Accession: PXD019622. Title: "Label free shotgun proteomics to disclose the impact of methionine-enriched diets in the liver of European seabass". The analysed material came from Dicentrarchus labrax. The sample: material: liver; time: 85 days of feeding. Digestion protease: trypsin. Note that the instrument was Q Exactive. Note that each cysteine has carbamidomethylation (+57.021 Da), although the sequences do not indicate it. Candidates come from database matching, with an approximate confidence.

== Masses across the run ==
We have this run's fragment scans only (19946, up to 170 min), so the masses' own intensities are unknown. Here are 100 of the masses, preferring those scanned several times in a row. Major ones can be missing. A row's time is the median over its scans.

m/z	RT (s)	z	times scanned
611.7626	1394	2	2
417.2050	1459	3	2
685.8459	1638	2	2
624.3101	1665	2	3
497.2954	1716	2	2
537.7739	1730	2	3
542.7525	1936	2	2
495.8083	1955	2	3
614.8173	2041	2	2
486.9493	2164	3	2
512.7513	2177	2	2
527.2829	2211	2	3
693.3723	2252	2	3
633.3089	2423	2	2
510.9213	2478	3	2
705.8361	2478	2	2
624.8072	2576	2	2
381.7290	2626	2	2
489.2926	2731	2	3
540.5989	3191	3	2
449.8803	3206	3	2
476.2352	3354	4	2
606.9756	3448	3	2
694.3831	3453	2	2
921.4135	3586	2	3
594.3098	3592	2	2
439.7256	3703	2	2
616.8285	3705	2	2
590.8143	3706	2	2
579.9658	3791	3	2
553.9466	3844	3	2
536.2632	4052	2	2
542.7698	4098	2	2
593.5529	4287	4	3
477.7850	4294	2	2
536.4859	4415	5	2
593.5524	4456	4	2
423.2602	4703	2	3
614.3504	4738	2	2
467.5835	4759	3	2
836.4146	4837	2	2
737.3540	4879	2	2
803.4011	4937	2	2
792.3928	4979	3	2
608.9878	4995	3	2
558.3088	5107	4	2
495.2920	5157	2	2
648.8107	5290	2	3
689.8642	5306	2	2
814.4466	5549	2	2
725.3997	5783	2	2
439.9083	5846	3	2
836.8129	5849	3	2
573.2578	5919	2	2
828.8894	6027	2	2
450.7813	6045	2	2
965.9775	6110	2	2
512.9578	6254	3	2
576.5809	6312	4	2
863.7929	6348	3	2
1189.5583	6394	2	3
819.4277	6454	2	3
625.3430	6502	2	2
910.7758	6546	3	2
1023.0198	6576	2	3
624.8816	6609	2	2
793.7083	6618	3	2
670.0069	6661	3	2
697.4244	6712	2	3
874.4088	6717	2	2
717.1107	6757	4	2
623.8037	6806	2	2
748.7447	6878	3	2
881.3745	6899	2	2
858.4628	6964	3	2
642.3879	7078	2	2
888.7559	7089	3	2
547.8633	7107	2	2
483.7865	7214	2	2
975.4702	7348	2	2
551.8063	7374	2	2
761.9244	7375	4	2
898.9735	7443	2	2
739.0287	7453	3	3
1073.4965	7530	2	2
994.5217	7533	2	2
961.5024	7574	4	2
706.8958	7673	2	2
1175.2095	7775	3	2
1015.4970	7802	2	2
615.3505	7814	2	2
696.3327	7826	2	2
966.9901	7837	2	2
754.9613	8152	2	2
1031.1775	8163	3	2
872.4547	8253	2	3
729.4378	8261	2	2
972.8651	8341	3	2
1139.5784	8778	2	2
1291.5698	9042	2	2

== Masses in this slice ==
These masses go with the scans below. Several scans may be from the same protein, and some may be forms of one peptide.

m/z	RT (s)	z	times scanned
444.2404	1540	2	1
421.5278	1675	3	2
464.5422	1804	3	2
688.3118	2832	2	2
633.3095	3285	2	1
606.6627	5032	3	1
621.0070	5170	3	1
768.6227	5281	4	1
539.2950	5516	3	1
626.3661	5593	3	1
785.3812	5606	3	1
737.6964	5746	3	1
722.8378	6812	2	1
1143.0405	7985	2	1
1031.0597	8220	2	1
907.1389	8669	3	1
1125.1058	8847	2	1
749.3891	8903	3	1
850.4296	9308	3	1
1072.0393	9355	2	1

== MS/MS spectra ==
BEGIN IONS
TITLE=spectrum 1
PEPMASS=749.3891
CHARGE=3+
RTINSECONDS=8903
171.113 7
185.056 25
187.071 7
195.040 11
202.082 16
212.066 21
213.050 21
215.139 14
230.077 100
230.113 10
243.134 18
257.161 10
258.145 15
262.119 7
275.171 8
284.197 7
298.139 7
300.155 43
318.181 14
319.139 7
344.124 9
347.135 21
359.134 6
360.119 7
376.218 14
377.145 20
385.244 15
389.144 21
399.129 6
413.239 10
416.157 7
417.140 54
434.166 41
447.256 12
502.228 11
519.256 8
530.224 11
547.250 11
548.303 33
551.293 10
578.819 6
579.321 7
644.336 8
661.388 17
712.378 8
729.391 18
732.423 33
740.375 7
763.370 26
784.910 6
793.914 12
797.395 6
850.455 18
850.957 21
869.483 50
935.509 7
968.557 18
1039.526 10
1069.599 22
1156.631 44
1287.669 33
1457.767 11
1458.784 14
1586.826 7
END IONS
What it could be:
1. DNFGIIEGLMSTVHAITATQK (prob. 99%)
Source protein: Glyceraldehyde-3-phosphate dehydrogenase (A0A8C4DCF7)
Fragment assignments: 171.11 = int(GI) | 187.07 = int(EG) | 202.08 = a_2 | 212.07 = b_2-H2O | 213.05 = b_2-NH3 | 215.14 = int(IT) | 230.08 = b_2 | 230.11 = int(TQ) | 243.13 = int(IE) | 257.16 = y_2-H2O | 258.15 = y_2-NH3 | 262.12 = int(NF) | 275.17 = y_2 | 284.20 = int(GII) | 300.16 = int(IEG) | 318.18 = int(FGI) | 319.14 = int(NFG) | 359.13 = b_3-H2O | 360.12 = b_3-NH3 | 376.22 = y_3 | 377.15 = b_3 | 413.24 = int(GIIE) | 416.16 = b_4-H2O | 417.14 = b_4-NH3 | 434.17 = b_4 | 447.26 = y_4 | 519.26 = a_5 | 530.22 = b_5-NH3 | 547.25 = b_5 | 548.30 = y_5 | 578.82 = y_11^2+ | 579.32 = y_11^2+ isotope | 644.34 = y_12^2+ | 661.39 = y_6 | 729.39 = y_14^2+ | 732.42 = y_7 | 784.91 = y_15-H2O^2+ | 793.91 = y_15^2+ | 850.46 = y_16^2+ | 850.96 = y_16^2+ isotope | 869.48 = y_8 | 935.51 = y_18^2+ | 968.56 = y_9 | 1069.60 = y_10 | 1156.63 = y_11 | 1287.67 = y_12 | 1457.77 = y_14 | 1586.83 = y_15

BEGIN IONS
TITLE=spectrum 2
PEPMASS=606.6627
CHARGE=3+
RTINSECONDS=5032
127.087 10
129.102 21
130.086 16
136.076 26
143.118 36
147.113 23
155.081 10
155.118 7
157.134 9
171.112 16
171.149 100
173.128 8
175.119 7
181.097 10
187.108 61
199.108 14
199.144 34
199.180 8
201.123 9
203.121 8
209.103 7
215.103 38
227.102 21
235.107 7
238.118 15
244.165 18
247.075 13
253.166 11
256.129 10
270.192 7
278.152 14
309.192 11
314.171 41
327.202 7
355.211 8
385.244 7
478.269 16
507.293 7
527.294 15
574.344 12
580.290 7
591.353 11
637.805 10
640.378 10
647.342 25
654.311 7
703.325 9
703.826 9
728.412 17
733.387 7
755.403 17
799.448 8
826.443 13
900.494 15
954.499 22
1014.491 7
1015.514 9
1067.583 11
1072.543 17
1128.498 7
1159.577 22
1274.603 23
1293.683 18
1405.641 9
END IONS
What it could be:
1. GLGPTVPELGAADLTAHAK (prob. 99%)
Source protein: Isochorismatase domain containing 2 (A0A8C4DFE2)
Fragment assignments: 129.10 = y_1-H2O | 130.09 = y_1-NH3 | 143.12 = a_2 | 147.11 = y_1 | 171.11 = b_2 | 201.12 = y_2-NH3 | 238.12 = int(GPT-H2O) | 256.13 = int(GPT) | 355.21 = y_3 | 507.29 = b_6-H2O | 527.29 = y_5 | 640.38 = y_6 | 647.34 = y_13^2+ | 733.39 = b_8-H2O | 755.40 = y_7 | 826.44 = y_8 | 954.50 = y_10 | 1067.58 = y_11 | 1293.68 = y_13

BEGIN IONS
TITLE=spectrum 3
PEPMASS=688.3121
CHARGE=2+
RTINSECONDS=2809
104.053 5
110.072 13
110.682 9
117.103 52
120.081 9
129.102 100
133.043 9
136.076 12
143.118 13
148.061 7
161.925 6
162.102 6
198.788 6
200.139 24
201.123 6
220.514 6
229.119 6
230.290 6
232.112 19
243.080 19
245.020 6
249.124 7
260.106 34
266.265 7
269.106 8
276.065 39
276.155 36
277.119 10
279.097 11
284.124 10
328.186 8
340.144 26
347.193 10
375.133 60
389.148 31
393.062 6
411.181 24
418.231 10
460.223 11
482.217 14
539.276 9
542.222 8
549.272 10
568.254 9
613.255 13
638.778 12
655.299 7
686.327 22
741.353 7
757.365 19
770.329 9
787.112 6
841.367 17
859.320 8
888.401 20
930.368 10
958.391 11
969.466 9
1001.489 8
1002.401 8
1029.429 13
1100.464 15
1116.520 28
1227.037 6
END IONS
What it could be:
1. VCDLMAHMAAKE (prob. 99%)
Source protein: Glyceraldehyde-3-phosphate dehydrogenase (A0A8C4DCF7)
Fragment assignments: 104.05 = immonium M | 110.07 = immonium H | 133.04 = immonium C(cam) | 148.06 = y_1 | 232.11 = a_2 | 260.11 = b_2 | 276.16 = y_2 | 340.14 = int(MAH) | 347.19 = y_3 | 375.13 = b_3 | 389.15 = int(CDL) | 411.18 = int(AHMA) | 418.23 = y_4 | 549.27 = y_5 | 638.78 = y_11^2+ | 686.33 = y_6 | 757.37 = y_7 | 888.40 = y_8 | 958.39 = b_8 | 1001.49 = y_9 | 1029.43 = b_9 | 1100.46 = b_10 | 1116.52 = y_10

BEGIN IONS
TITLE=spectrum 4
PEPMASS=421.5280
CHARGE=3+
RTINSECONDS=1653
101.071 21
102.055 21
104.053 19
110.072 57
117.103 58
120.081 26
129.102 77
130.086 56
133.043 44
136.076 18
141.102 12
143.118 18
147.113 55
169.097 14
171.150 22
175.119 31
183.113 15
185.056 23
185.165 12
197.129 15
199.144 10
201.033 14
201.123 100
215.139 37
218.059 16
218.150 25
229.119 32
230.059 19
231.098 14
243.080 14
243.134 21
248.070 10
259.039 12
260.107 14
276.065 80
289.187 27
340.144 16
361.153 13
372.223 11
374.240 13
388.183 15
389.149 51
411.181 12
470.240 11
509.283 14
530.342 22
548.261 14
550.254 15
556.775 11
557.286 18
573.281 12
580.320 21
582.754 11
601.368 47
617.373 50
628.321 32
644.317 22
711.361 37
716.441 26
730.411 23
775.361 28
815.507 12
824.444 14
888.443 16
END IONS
Relative to scan 3, this peptide measures about 113.05 Da lighter. Shared peaks include scan 3's b_2. Shifted by that mass: scan 3's y_6 to 573.28 (y_5 here), y_7 to 644.32 (y_6 here), y_8 to 775.36 (y_7 here), y_9 to 888.44 (y_8 here).
What it could be:
1. VCDLMAHM(ox)AAK (prob. 65%)
2. VCDLM(ox)AHMAAK (prob. 35%)
These differ only in where the modification sits.
Source protein: Glyceraldehyde-3-phosphate dehydrogenase (A0A8C4DCF7)
Fragment assignments, assuming the first: 104.05 = immonium M | 110.07 = immonium H | 129.10 = y_1-H2O | 130.09 = y_1-NH3 | 133.04 = immonium C(cam) | 147.11 = y_1 | 201.12 = y_2-NH3 | 218.15 = y_2 | 260.11 = b_2 | 289.19 = y_3 | 340.14 = int(MAH) | 372.22 = y_4-CH4SO | 388.18 = y_7^2+ | 389.15 = int(CDL) | 509.28 = y_5-CH4SO | 573.28 = y_5 | 580.32 = y_6-CH4SO | 644.32 = y_6 | 711.36 = y_7-CH4SO | 775.36 = y_7 | 824.44 = y_8-CH4SO | 888.44 = y_8

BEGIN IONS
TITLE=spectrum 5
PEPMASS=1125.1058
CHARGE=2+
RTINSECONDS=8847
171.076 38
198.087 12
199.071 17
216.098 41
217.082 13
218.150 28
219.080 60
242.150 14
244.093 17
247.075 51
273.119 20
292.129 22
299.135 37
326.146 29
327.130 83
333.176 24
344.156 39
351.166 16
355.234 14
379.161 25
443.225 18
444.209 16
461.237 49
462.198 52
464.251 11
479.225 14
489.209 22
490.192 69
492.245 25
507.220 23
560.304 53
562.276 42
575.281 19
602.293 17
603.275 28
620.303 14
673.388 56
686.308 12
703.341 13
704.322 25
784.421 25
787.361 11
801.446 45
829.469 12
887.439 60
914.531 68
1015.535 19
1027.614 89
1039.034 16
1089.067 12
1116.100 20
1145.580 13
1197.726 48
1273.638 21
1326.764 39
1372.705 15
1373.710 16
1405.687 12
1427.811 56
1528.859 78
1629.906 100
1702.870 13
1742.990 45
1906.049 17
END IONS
What it could be:
1. QSGAYLTTTEAVLLQLVQDAK (prob. 99%)
Source protein: Isochorismatase domain containing 2 (A0A8C4DFE2)
Fragment assignments: 198.09 = b_2-H2O | 199.07 = b_2-NH3 | 216.10 = b_2 | 218.15 = y_2 | 242.15 = int(LQ) | 244.09 = int(QD) | 273.12 = b_3 | 292.13 = int(GAY) | 326.15 = b_4-H2O | 327.13 = b_4-NH3 | 333.18 = y_3 | 344.16 = b_4 | 355.23 = int(LLQ) | 379.16 = int(SGAY) | 443.23 = y_4-H2O | 444.21 = y_4-NH3 | 461.24 = y_4 | 479.23 = a_5 | 489.21 = b_5-H2O | 490.19 = b_5-NH3 | 507.22 = b_5 | 560.30 = y_5 | 602.29 = b_6-H2O | 603.28 = b_6-NH3 | 620.30 = b_6 | 673.39 = y_6 | 703.34 = b_7-H2O | 704.32 = b_7-NH3 | 784.42 = y_7-NH3 | 801.45 = y_7 | 914.53 = y_8 | 1027.61 = y_9 | 1116.10 = precursor-H2O^2+ | 1197.73 = y_11 | 1326.76 = y_12 | 1427.81 = y_13 | 1528.86 = y_14 | 1629.91 = y_15 | 1742.99 = y_16 | 1906.05 = y_17

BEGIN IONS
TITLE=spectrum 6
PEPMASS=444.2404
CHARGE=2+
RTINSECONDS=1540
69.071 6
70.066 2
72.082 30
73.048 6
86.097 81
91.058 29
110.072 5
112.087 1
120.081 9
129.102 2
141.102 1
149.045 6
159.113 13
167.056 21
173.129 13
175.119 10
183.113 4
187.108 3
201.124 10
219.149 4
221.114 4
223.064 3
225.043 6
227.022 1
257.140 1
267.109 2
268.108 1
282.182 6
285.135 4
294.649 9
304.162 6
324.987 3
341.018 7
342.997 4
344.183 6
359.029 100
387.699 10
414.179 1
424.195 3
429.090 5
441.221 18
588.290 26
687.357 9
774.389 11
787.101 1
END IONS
What it could be:
1. ISVFHER (prob. 99%)
Source protein: Glyceraldehyde-3-phosphate dehydrogenase (A0A8C4DCF7)
Fragment assignments: 72.08 = immonium V | 86.10 = immonium L/I | 110.07 = immonium H | 112.09 = immonium R-NH3 | 120.08 = immonium F | 159.11 = int(SV-CO) | 173.13 = a_2 | 175.12 = y_1 | 183.11 = b_2-H2O | 187.11 = int(SV) | 201.12 = b_2 | 257.14 = int(FH-CO) | 267.11 = int(HE) | 282.18 = b_3-H2O | 285.14 = int(FH) | 294.65 = y_4^2+ | 304.16 = y_2 | 344.18 = y_5^2+ | 387.70 = y_6^2+ | 414.18 = int(FHE) | 424.20 = y_3-NH3 | 441.22 = y_3 | 588.29 = y_4 | 687.36 = y_5 | 774.39 = y_6

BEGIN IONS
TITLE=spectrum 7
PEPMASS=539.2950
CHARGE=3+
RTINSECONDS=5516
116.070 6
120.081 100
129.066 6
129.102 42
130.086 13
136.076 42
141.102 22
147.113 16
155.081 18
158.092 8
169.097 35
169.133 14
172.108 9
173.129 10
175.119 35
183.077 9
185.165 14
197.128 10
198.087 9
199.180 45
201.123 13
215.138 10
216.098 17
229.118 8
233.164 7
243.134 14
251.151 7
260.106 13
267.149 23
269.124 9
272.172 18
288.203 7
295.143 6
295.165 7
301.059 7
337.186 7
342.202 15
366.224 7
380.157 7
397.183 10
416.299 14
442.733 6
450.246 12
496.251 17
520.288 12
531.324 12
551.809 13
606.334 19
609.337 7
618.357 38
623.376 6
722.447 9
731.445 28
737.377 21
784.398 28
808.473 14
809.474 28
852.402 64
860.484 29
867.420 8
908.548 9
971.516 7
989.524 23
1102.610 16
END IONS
What it could be:
1. QASQVLEELSDKLR (prob. 99%)
Source protein: Endophilin-A (A0A8P4GK40)
Fragment assignments: 158.09 = y_1-NH3 | 172.11 = a_2 | 175.12 = y_1 | 183.08 = b_2-NH3 | 269.12 = b_3-H2O | 288.20 = y_2 | 342.20 = int(VLE) | 366.22 = y_6^2+ | 397.18 = b_4-H2O | 416.30 = y_3 | 496.25 = b_5-H2O | 531.32 = y_4 | 551.81 = y_9^2+ | 609.34 = b_6-H2O | 618.36 = y_5 | 731.45 = y_6 | 860.48 = y_7 | 867.42 = b_8-H2O | 971.52 = y_8-H2O | 989.52 = y_8 | 1102.61 = y_9

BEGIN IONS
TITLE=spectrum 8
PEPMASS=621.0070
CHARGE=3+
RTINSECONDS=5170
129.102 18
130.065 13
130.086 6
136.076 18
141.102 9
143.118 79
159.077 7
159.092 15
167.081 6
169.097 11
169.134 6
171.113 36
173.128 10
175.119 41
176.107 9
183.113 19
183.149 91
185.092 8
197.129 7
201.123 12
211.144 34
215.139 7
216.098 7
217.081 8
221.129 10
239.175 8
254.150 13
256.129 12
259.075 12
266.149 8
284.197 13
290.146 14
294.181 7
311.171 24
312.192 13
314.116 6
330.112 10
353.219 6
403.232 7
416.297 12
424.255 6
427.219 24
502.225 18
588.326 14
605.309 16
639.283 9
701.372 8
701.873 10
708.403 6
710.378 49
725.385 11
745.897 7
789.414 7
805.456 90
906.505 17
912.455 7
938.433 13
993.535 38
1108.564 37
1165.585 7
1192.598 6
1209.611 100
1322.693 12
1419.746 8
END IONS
What it could be:
1. GLLSAPITDSTPYELKR (prob. 99%)
Source protein: N-acyl-aromatic-L-amino acid amidohydrolase (LOC127354678, A0A8C4E6Q7)
Fragment assignments: 136.08 = immonium Y | 141.10 = int(AP-CO) | 143.12 = a_2 | 159.08 = int(SA) | 169.10 = int(AP) | 171.11 = b_2 | 173.13 = int(LS-CO) | 175.12 = y_1 | 183.11 = int(LS-H2O) | 183.15 = int(PI-CO) | 197.13 = int(IT-H2O) | 201.12 = int(LS) | 211.14 = int(PI) | 215.14 = int(IT) | 217.08 = int(TD) | 256.13 = int(SAP) | 284.20 = b_3 | 294.18 = int(PIT-H2O) | 312.19 = int(PIT) | 353.22 = b_4-H2O | 403.23 = y_6^2+ | 416.30 = y_3 | 424.26 = b_5-H2O | 427.22 = int(PITD) | 605.31 = y_10^2+ | 701.37 = y_12-H2O^2+ | 701.87 = y_12-H2O^2+ isotope | 708.40 = y_5 | 710.38 = y_12^2+ | 745.90 = y_13^2+ | 789.41 = y_14^2+ | 805.46 = y_6 | 906.51 = y_7 | 993.54 = y_8 | 1108.56 = y_9 | 1209.61 = y_10 | 1322.69 = y_11 | 1419.75 = y_12

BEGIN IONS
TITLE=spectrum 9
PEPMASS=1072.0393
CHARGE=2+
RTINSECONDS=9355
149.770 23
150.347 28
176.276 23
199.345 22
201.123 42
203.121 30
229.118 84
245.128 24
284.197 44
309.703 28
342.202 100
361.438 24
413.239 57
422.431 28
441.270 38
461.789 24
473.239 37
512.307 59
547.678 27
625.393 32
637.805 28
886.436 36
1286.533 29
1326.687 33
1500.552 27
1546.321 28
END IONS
What it could be:
1. VEIVAINDPFIDLEYMVY (prob. 85%)
Source protein: Glyceraldehyde-3-phosphate dehydrogenase (A0A8C4DCF7)
Fragment assignments: 201.12 = a_2 | 229.12 = b_2 | 245.13 = int(PF) | 284.20 = int(IVA) | 342.20 = b_3 | 413.24 = int(EIVA) | 441.27 = b_4 | 473.24 = int(DPFI) | 512.31 = b_5 | 625.39 = b_6 | 1326.69 = b_12

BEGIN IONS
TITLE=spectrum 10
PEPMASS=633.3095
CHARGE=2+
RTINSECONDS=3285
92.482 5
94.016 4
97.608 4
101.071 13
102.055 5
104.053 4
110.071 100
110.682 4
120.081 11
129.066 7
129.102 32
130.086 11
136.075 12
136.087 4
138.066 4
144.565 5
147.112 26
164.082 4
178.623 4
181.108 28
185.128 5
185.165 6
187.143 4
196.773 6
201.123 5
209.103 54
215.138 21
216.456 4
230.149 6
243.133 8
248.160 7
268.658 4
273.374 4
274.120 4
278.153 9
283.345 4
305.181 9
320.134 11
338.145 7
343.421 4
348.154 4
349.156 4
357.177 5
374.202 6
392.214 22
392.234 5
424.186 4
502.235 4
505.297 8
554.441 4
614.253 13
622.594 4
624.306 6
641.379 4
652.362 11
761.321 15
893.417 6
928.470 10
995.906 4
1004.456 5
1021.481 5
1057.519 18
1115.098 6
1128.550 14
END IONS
What it could be:
1. HAEFEFISGTK (prob. 99%)
Source protein: 3'-phosphoadenosine 5'-phosphosulfate synthase 2a (LOC127377632, A0A8C4HH16)
Fragment assignments: 102.06 = immonium E | 110.07 = immonium H | 120.08 = immonium F | 129.10 = y_1-H2O | 130.09 = y_1-NH3 | 147.11 = y_1 | 181.11 = a_2 | 201.12 = int(IS) | 209.10 = b_2 | 230.15 = y_2-H2O | 248.16 = y_2 | 305.18 = y_3 | 320.13 = b_3-H2O | 338.15 = b_3 | 348.15 = int(AEF) | 374.20 = y_4-H2O | 392.21 = y_4 | 424.19 = int(FEF) | 505.30 = y_5 | 614.25 = b_5 | 624.31 = precursor-H2O^2+ | 652.36 = y_6 | 761.32 = b_6 | 928.47 = y_8 | 1057.52 = y_9 | 1128.55 = y_10

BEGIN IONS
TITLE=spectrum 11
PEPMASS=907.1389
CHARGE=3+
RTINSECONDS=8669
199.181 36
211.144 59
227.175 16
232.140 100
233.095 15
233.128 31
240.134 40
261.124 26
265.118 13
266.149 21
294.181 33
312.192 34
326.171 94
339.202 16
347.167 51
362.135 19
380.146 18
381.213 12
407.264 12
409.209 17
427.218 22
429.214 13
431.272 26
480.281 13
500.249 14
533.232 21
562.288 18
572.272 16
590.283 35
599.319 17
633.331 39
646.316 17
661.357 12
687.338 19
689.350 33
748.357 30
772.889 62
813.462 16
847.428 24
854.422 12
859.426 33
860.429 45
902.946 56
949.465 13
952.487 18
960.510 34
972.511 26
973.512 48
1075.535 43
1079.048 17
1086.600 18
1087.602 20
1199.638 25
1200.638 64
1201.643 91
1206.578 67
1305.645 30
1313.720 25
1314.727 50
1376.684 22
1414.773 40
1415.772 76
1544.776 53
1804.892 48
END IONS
What it could be:
1. LLPLDTYVPYPAAVMDLVDSDKQR (prob. 99%)
Source protein: Fucose mutarotase (fuom, A0A8P4KCA0)
Fragment assignments: 199.18 = a_2 | 227.18 = b_2 | 240.13 = int(PAA) | 326.17 = int(PLD) | 339.20 = int(PAAV) | 362.14 = int(DTY-H2O) | 380.15 = int(DTY) | 427.22 = int(PLDT) | 429.21 = int(PYPA) | 431.27 = y_3 | 500.25 = int(PYPAA) | 590.28 = int(PLDTY) | 599.32 = int(PYPAAV) | 633.33 = y_5 | 689.35 = int(PLDTYV) | 748.36 = y_6 | 772.89 = y_14^2+ | 847.43 = y_7 | 854.42 = y_15^2+ | 902.95 = y_16^2+ | 952.49 = y_17^2+ | 960.51 = y_8 | 1075.54 = y_9 | 1206.58 = y_10 | 1305.65 = y_11 | 1376.68 = y_12 | 1414.77 = b_13 | 1544.78 = y_14 | 1804.89 = y_16

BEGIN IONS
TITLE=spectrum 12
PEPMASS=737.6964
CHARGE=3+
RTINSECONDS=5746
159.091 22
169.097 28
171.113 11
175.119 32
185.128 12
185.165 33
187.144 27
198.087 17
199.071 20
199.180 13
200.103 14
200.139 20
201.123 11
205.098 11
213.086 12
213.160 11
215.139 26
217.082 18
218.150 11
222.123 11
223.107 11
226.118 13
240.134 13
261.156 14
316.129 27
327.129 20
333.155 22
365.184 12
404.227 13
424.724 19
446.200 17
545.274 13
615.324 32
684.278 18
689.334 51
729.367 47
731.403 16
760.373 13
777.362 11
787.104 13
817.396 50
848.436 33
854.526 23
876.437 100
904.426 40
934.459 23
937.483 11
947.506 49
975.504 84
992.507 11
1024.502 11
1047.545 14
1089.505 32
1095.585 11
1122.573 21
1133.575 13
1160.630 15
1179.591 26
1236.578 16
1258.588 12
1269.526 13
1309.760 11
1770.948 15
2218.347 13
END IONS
What it could be:
1. VFRPDNFVFGQSGAGNNWAK (prob. 99%)
Source protein: Tubulin beta chain (tubb2b, A0A8P4FVI1)
Fragment assignments: 159.09 = immonium W | 200.14 = y_2-H2O | 201.12 = y_2-NH3 | 205.10 = int(FG) | 213.09 = int(PD) | 218.15 = y_2 | 327.13 = int(PDN) | 333.16 = int(FGQ) | 365.18 = b_6^2+ | 404.23 = y_3 | 615.32 = b_5 | 689.33 = y_6 | 729.37 = b_6 | 760.37 = y_7 | 817.40 = y_8 | 848.44 = a_7 | 876.44 = b_7 | 904.43 = y_9 | 947.51 = a_8 | 975.50 = b_8 | 1089.51 = y_11 | 1122.57 = b_9 | 1179.59 = b_10 | 1236.58 = y_12

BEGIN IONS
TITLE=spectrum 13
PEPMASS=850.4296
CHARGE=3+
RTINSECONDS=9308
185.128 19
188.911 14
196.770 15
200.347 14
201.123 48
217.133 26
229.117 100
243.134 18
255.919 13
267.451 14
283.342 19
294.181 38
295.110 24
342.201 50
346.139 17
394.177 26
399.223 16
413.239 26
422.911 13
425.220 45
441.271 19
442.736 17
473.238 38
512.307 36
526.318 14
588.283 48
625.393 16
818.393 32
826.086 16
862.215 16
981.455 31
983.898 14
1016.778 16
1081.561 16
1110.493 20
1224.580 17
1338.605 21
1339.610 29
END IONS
Relative to scan 9, this peptide measures about 406.20 Da heavier. Shared peaks include scan 9's b_2, b_3, b_4, b_5 and b_6.
What it could be:
1. VEIVAINDPFIDLEYMVYMFK (prob. 99%)
Source protein: Glyceraldehyde-3-phosphate dehydrogenase (A0A8C4DCF7)
Fragment assignments: 185.13 = int(AI) | 201.12 = a_2 | 229.12 = b_2 | 243.13 = int(EI) | 294.18 = y_2 | 295.11 = int(YM) | 342.20 = b_3 | 394.18 = int(YMV) | 413.24 = int(EIVA) | 425.22 = y_3 | 441.27 = b_4 | 473.24 = int(DPFI) | 512.31 = b_5 | 588.28 = y_4 | 625.39 = b_6 | 818.39 = y_6 | 981.46 = y_7 | 1081.56 = b_10-NH3 | 1110.49 = y_8 | 1338.61 = y_10 | 1339.61 = y_10 isotope

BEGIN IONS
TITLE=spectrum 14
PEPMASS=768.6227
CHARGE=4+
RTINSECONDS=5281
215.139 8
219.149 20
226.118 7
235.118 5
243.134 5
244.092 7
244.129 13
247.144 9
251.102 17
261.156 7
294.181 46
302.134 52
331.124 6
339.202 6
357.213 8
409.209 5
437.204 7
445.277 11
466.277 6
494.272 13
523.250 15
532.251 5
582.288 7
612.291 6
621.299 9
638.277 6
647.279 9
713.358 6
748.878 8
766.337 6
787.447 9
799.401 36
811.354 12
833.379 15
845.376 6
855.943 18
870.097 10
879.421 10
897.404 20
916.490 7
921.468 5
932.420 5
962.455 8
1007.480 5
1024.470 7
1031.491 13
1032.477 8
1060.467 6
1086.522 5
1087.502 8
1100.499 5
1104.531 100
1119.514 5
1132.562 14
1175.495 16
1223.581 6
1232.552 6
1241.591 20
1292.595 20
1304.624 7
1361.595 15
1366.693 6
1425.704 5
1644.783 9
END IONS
What it could be:
1. SVDYPRDPTSNEITAAIHPQLQDNDFK (prob. 99%)
Source protein: N-acyl-aromatic-L-amino acid amidohydrolase (LOC127354678, A0A8C4E6Q7)
Fragment assignments: 215.14 = int(IT) | 226.12 = int(PQ) | 235.12 = int(HP) | 243.13 = int(EI) | 244.09 = int(NE) | 244.13 = int(TAA) | 294.18 = y_2 | 302.13 = b_3 | 331.12 = int(SNE) | 339.20 = int(PQL) | 357.21 = int(ITAA) | 409.21 = y_3 | 523.25 = y_4 | 532.25 = int(DYPR) | 582.29 = int(PQLQD) | 612.29 = y_10-H2O^2+ | 621.30 = y_10^2+ | 638.28 = y_5 | 713.36 = y_12^2+ | 748.88 = y_13^2+ | 766.34 = y_6 | 799.40 = y_14^2+ | 833.38 = b_7 | 855.94 = y_15^2+ | 879.42 = y_7 | 962.46 = y_25^3+ | 1007.48 = y_8 | 1086.52 = y_9-H2O | 1087.50 = y_9-NH3 | 1100.50 = b_10-H2O | 1104.53 = y_9 | 1223.58 = y_10-H2O | 1232.55 = b_11 | 1241.59 = y_10 | 1361.60 = b_12 | 1425.70 = y_12

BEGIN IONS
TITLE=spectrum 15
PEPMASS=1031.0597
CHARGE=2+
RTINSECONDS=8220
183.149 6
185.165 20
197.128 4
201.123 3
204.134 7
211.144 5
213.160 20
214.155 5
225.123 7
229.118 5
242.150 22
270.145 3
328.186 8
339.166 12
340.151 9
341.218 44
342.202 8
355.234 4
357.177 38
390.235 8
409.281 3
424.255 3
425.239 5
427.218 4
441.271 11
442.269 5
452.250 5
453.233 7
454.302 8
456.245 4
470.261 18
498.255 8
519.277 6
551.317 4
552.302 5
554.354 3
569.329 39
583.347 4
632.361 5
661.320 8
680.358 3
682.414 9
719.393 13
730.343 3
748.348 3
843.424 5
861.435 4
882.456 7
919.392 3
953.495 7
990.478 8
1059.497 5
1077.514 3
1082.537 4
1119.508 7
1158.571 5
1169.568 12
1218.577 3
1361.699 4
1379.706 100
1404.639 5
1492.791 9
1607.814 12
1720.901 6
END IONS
What it could be:
1. VIQLDIPISEAYSLESVGK (prob. 99%)
Source protein: N-acyl-aromatic-L-amino acid amidohydrolase (LOC127354678, A0A8C4E6Q7)
Fragment assignments: 183.15 = int(IP-CO) | 185.17 = a_2 | 201.12 = int(IS) | 204.13 = y_2 | 211.14 = int(IP) | 213.16 = b_2 | 214.16 = int(IQ-CO) | 229.12 = int(LD) | 242.15 = int(IQ) | 341.22 = b_3 | 342.20 = int(LDI) | 355.23 = int(IQL) | 357.18 = int(QLD) | 390.24 = y_4 | 427.22 = int(PISE) | 454.30 = b_4 | 470.26 = int(IQLD) | 498.26 = int(PISEA) | 519.28 = y_5 | 551.32 = b_5-H2O | 552.30 = b_5-NH3 | 569.33 = b_5 | 632.36 = y_6 | 661.32 = int(PISEAY) | 682.41 = b_6 | 719.39 = y_7 | 882.46 = y_8 | 953.50 = y_9 | 1082.54 = y_10 | 1169.57 = y_11 | 1361.70 = y_13-H2O | 1379.71 = y_13 | 1492.79 = y_14 | 1607.81 = y_15 | 1720.90 = y_16
Apparently also in the isolation window: LNGPLYDAVSIAEDDQWR (2+, m/z 1031.50): 919.39 = y_7 | 1119.51 = y_9 | 1218.58 = y_10 | 1404.64 = y_12

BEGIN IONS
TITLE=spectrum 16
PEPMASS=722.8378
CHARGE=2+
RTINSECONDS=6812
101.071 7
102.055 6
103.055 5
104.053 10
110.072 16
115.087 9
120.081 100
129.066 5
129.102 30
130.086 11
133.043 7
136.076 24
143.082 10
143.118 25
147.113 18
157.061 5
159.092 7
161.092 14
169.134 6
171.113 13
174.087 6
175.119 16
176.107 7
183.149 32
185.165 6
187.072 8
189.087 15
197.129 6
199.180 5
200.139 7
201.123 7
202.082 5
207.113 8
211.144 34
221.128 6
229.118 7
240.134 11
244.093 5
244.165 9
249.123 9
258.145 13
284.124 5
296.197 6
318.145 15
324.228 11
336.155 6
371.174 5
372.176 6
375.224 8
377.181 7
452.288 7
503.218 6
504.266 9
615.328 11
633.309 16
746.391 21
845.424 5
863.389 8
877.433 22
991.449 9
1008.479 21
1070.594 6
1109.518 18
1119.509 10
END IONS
What it could be:
1. TSFTMMIEEVEK (prob. 99%)
Source protein: Isochorismatase domain containing 2 (A0A8C4DFE2)
Fragment assignments: 102.06 = immonium E | 104.05 = immonium M | 120.08 = immonium F | 129.10 = y_1-H2O | 130.09 = y_1-NH3 | 147.11 = y_1 | 161.09 = a_2 | 189.09 = b_2 | 201.12 = int(EV-CO) | 221.13 = int(FT-CO) | 229.12 = int(EV) | 249.12 = int(FT) | 258.15 = y_2-H2O | 318.15 = b_3-H2O | 336.16 = b_3 | 372.18 = int(IEE) | 375.22 = y_3 | 503.22 = int(MIEE) | 504.27 = y_4 | 633.31 = y_5 | 746.39 = y_6 | 877.43 = y_7 | 991.45 = y_8-NH3 | 1008.48 = y_8 | 1109.52 = y_9

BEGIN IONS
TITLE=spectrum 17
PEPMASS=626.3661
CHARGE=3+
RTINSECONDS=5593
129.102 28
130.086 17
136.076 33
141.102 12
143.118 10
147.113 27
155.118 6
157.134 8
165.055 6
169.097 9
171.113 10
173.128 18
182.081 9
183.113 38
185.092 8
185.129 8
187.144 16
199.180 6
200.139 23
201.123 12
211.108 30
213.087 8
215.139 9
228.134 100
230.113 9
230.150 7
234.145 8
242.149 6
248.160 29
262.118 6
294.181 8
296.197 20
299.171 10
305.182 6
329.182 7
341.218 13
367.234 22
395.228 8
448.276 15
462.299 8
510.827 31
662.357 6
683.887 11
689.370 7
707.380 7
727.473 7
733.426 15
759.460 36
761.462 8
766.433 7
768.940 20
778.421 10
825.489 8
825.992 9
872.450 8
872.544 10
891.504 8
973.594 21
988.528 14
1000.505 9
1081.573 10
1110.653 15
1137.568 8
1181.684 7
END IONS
What it could be:
1. LNLAVANAHTLPTISITK (prob. 99%)
Source protein: 3'-phosphoadenosine 5'-phosphosulfate synthase 2a (LOC127377632, A0A8C4HH16)
Fragment assignments: 129.10 = y_1-H2O | 130.09 = y_1-NH3 | 143.12 = int(AV-CO) | 147.11 = y_1 | 157.13 = int(LA-CO) | 171.11 = int(AV) | 173.13 = int(IS-CO) | 183.11 = int(IS-H2O) | 185.13 = int(LA) | 187.14 = int(TL-CO) | 200.14 = a_2 | 201.12 = int(IS) | 211.11 = b_2-NH3 | 215.14 = int(TL) | 228.13 = b_2 | 230.15 = y_2-H2O | 242.15 = int(AVA) | 248.16 = y_2 | 299.17 = int(NLA) | 341.22 = b_3 | 395.23 = b_4-NH3 | 448.28 = y_4 | 683.89 = y_13^2+ | 733.43 = y_14^2+ | 759.46 = y_7 | 768.94 = y_15^2+ | 825.49 = y_16^2+ | 825.99 = y_16^2+ isotope | 872.54 = y_8 | 973.59 = y_9 | 988.53 = b_10-NH3 | 1110.65 = y_10 | 1181.68 = y_11

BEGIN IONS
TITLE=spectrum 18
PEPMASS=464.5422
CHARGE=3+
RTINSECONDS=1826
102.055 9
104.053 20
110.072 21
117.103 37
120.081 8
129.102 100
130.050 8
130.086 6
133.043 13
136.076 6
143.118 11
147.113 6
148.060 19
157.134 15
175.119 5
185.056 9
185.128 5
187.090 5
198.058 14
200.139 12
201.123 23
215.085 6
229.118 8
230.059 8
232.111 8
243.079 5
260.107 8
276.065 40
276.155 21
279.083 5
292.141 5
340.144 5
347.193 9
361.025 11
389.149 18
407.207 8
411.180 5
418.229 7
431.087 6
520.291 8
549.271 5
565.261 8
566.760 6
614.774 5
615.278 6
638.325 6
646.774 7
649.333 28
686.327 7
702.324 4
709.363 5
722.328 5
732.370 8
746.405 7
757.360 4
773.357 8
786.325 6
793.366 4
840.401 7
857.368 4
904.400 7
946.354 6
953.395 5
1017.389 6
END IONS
Against scan 3, this peptide measures about 16.00 Da heavier. Shared peaks include that scan's b_2, y_1, y_2, y_3, y_4, y_5, y_6 and y_7. Shifted by that mass, divided by the ion's charge: scan 3's y_8 to 904.40, y_11^2+ to 646.77.
What it could be:
1. VCDLM(ox)AHMAAKE (prob. 75%)
2. VCDLMAHM(ox)AAKE (prob. 20%)
These differ only in where the modification sits.
Source protein: Glyceraldehyde-3-phosphate dehydrogenase (A0A8C4DCF7)
Fragment assignments, assuming the first: 102.06 = immonium E | 104.05 = immonium M | 110.07 = immonium H | 130.05 = y_1-H2O | 133.04 = immonium C(cam) | 148.06 = y_1 | 232.11 = a_2 | 260.11 = b_2 | 276.16 = y_2 | 340.14 = int(AHM) | 347.19 = y_3 | 389.15 = int(CDL) | 411.18 = int(AHMA) | 418.23 = y_4 | 549.27 = y_5 | 566.76 = y_10^2+ | 614.77 = y_11-CH4SO^2+ | 615.28 = y_11-CH4SO^2+ isotope | 646.77 = y_11^2+ | 686.33 = y_6 | 757.36 = y_7 | 840.40 = y_8-CH4SO | 904.40 = y_8

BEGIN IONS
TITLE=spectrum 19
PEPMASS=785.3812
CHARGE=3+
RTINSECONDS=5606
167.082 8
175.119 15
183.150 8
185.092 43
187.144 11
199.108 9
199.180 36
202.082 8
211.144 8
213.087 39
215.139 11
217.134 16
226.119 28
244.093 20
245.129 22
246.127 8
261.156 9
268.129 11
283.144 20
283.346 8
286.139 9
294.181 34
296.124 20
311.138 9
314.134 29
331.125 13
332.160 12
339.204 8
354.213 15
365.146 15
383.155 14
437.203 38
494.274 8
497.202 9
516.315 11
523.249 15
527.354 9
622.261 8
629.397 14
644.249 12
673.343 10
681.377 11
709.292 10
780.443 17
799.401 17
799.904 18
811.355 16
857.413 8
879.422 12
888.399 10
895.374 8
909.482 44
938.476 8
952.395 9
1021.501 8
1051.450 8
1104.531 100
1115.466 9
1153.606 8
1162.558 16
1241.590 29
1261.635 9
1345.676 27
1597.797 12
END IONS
Compared with scan 14, the neutral mass is about 717.34 Da lighter. Shared peaks include that scan's y_2, y_4, y_7, y_9, y_10 and y_14^2+. Moved by the same mass: scan 14's b_12 to 644.25 (b_6 here).
What it could be:
1. DPTSNEITAAIHPQLQDNDFK (prob. 90%)
Source protein: N-acyl-aromatic-L-amino acid amidohydrolase (LOC127354678, A0A8C4E6Q7)
Fragment assignments: 185.09 = a_2 | 213.09 = b_2 | 286.14 = a_3 | 294.18 = y_2 | 296.12 = b_3-H2O | 314.13 = b_3 | 331.13 = int(SNE) | 339.20 = int(PQL) | 383.16 = b_4-H2O | 497.20 = b_5-H2O | 523.25 = y_4 | 644.25 = b_6 | 799.40 = y_14^2+ | 799.90 = y_14^2+ isotope | 879.42 = y_7 | 1104.53 = y_9 | 1241.59 = y_10 | 1597.80 = y_14

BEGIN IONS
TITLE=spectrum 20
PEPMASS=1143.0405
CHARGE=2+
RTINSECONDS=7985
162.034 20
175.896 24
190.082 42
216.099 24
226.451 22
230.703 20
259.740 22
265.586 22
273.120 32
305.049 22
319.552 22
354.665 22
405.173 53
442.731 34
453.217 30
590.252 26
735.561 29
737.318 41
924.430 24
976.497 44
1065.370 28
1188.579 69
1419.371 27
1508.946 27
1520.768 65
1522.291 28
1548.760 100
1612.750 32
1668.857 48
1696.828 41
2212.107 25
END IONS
What it could be:
1. SGPFGQVFRPDNFVFGQSGAGN (prob. 90%)
Source protein: Tubulin beta chain (tubb2b, A0A8P4FVI1)
Fragment assignments: 190.08 = y_2 | 216.10 = int(SGA) | 273.12 = int(GQS) | 405.17 = y_5 | 590.25 = y_7 | 737.32 = y_8 | 976.50 = b_9 | 1188.58 = b_11 | 1520.77 = a_14 | 1548.76 = b_14 | 1612.75 = y_15

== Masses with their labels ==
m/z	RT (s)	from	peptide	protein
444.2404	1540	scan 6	ISVFHER	Glyceraldehyde-3-phosphate dehydrogenase (A0A8C4DCF7)
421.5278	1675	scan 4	VCDLMAHM(ox)AAK (site uncertain)	Glyceraldehyde-3-phosphate dehydrogenase (A0A8C4DCF7)
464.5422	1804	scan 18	VCDLM(ox)AHMAAKE (site uncertain)	Glyceraldehyde-3-phosphate dehydrogenase (A0A8C4DCF7)
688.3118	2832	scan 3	VCDLMAHMAAKE	Glyceraldehyde-3-phosphate dehydrogenase (A0A8C4DCF7)
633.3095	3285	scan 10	HAEFEFISGTK	3'-phosphoadenosine 5'-phosphosulfate synthase 2a (A0A8C4HH16)
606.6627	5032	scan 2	GLGPTVPELGAADLTAHAK	Isochorismatase domain containing 2 (A0A8C4DFE2)
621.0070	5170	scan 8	GLLSAPITDSTPYELKR	N-acyl-aromatic-L-amino acid amidohydrolase (A0A8C4E6Q7)
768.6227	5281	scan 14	SVDYPRDPTSNEITAAIHPQLQDNDFK	N-acyl-aromatic-L-amino acid amidohydrolase (A0A8C4E6Q7)
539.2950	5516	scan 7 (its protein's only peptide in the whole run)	QASQVLEELSDKLR	Endophilin-A (A0A8P4GK40) (rests on one peptide)
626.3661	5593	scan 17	LNLAVANAHTLPTISITK	3'-phosphoadenosine 5'-phosphosulfate synthase 2a (A0A8C4HH16)
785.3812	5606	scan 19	DPTSNEITAAIHPQLQDNDFK	N-acyl-aromatic-L-amino acid amidohydrolase (A0A8C4E6Q7)
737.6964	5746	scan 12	VFRPDNFVFGQSGAGNNWAK	tubb2b
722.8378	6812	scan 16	TSFTMMIEEVEK	Isochorismatase domain containing 2 (A0A8C4DFE2)
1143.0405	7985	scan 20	SGPFGQVFRPDNFVFGQSGAGN	tubb2b
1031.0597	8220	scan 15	VIQLDIPISEAYSLESVGK	N-acyl-aromatic-L-amino acid amidohydrolase (A0A8C4E6Q7)
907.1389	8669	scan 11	LLPLDTYVPYPAAVMDLVDSDKQR	fuom
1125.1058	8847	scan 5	QSGAYLTTTEAVLLQLVQDAK	Isochorismatase domain containing 2 (A0A8C4DFE2)
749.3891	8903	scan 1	DNFGIIEGLMSTVHAITATQK	Glyceraldehyde-3-phosphate dehydrogenase (A0A8C4DCF7)
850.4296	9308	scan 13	VEIVAINDPFIDLEYMVYMFK	Glyceraldehyde-3-phosphate dehydrogenase (A0A8C4DCF7)
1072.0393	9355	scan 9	VEIVAINDPFIDLEYMVY	Glyceraldehyde-3-phosphate dehydrogenase (A0A8C4DCF7)

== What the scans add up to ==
- Scans 1, 3, 4, 6, 9, 13 and 18: 6 peptides of Glyceraldehyde-3-phosphate dehydrogenase (A0A8C4DCF7). These scans cover residues 57-77, 103-109, 195-215 and 353-364 of its 364 residues.
- Scans 2, 5 and 16: 3 peptides of Isochorismatase domain containing 2 (A0A8C4DFE2). These scans cover residues 80-110 and 170-190 of its 217 residues.
- Scans 8, 14, 15 and 19: 4 peptides of N-acyl-aromatic-L-amino acid amidohydrolase (LOC127354678, A0A8C4E6Q7). These scans cover residues 73-89, 150-168 and 224-250 of its 309 residues.
- Scans 10 and 17: 2 peptides of 3'-phosphoadenosine 5'-phosphosulfate synthase 2a (LOC127377632, A0A8C4HH16). These scans cover residues 282-299 and 618-628 of its 663 residues.
- Scans 12 and 20: 2 peptides of Tubulin beta chain (tubb2b, A0A8P4FVI1). These scans cover residues 78-103 of its 445 residues.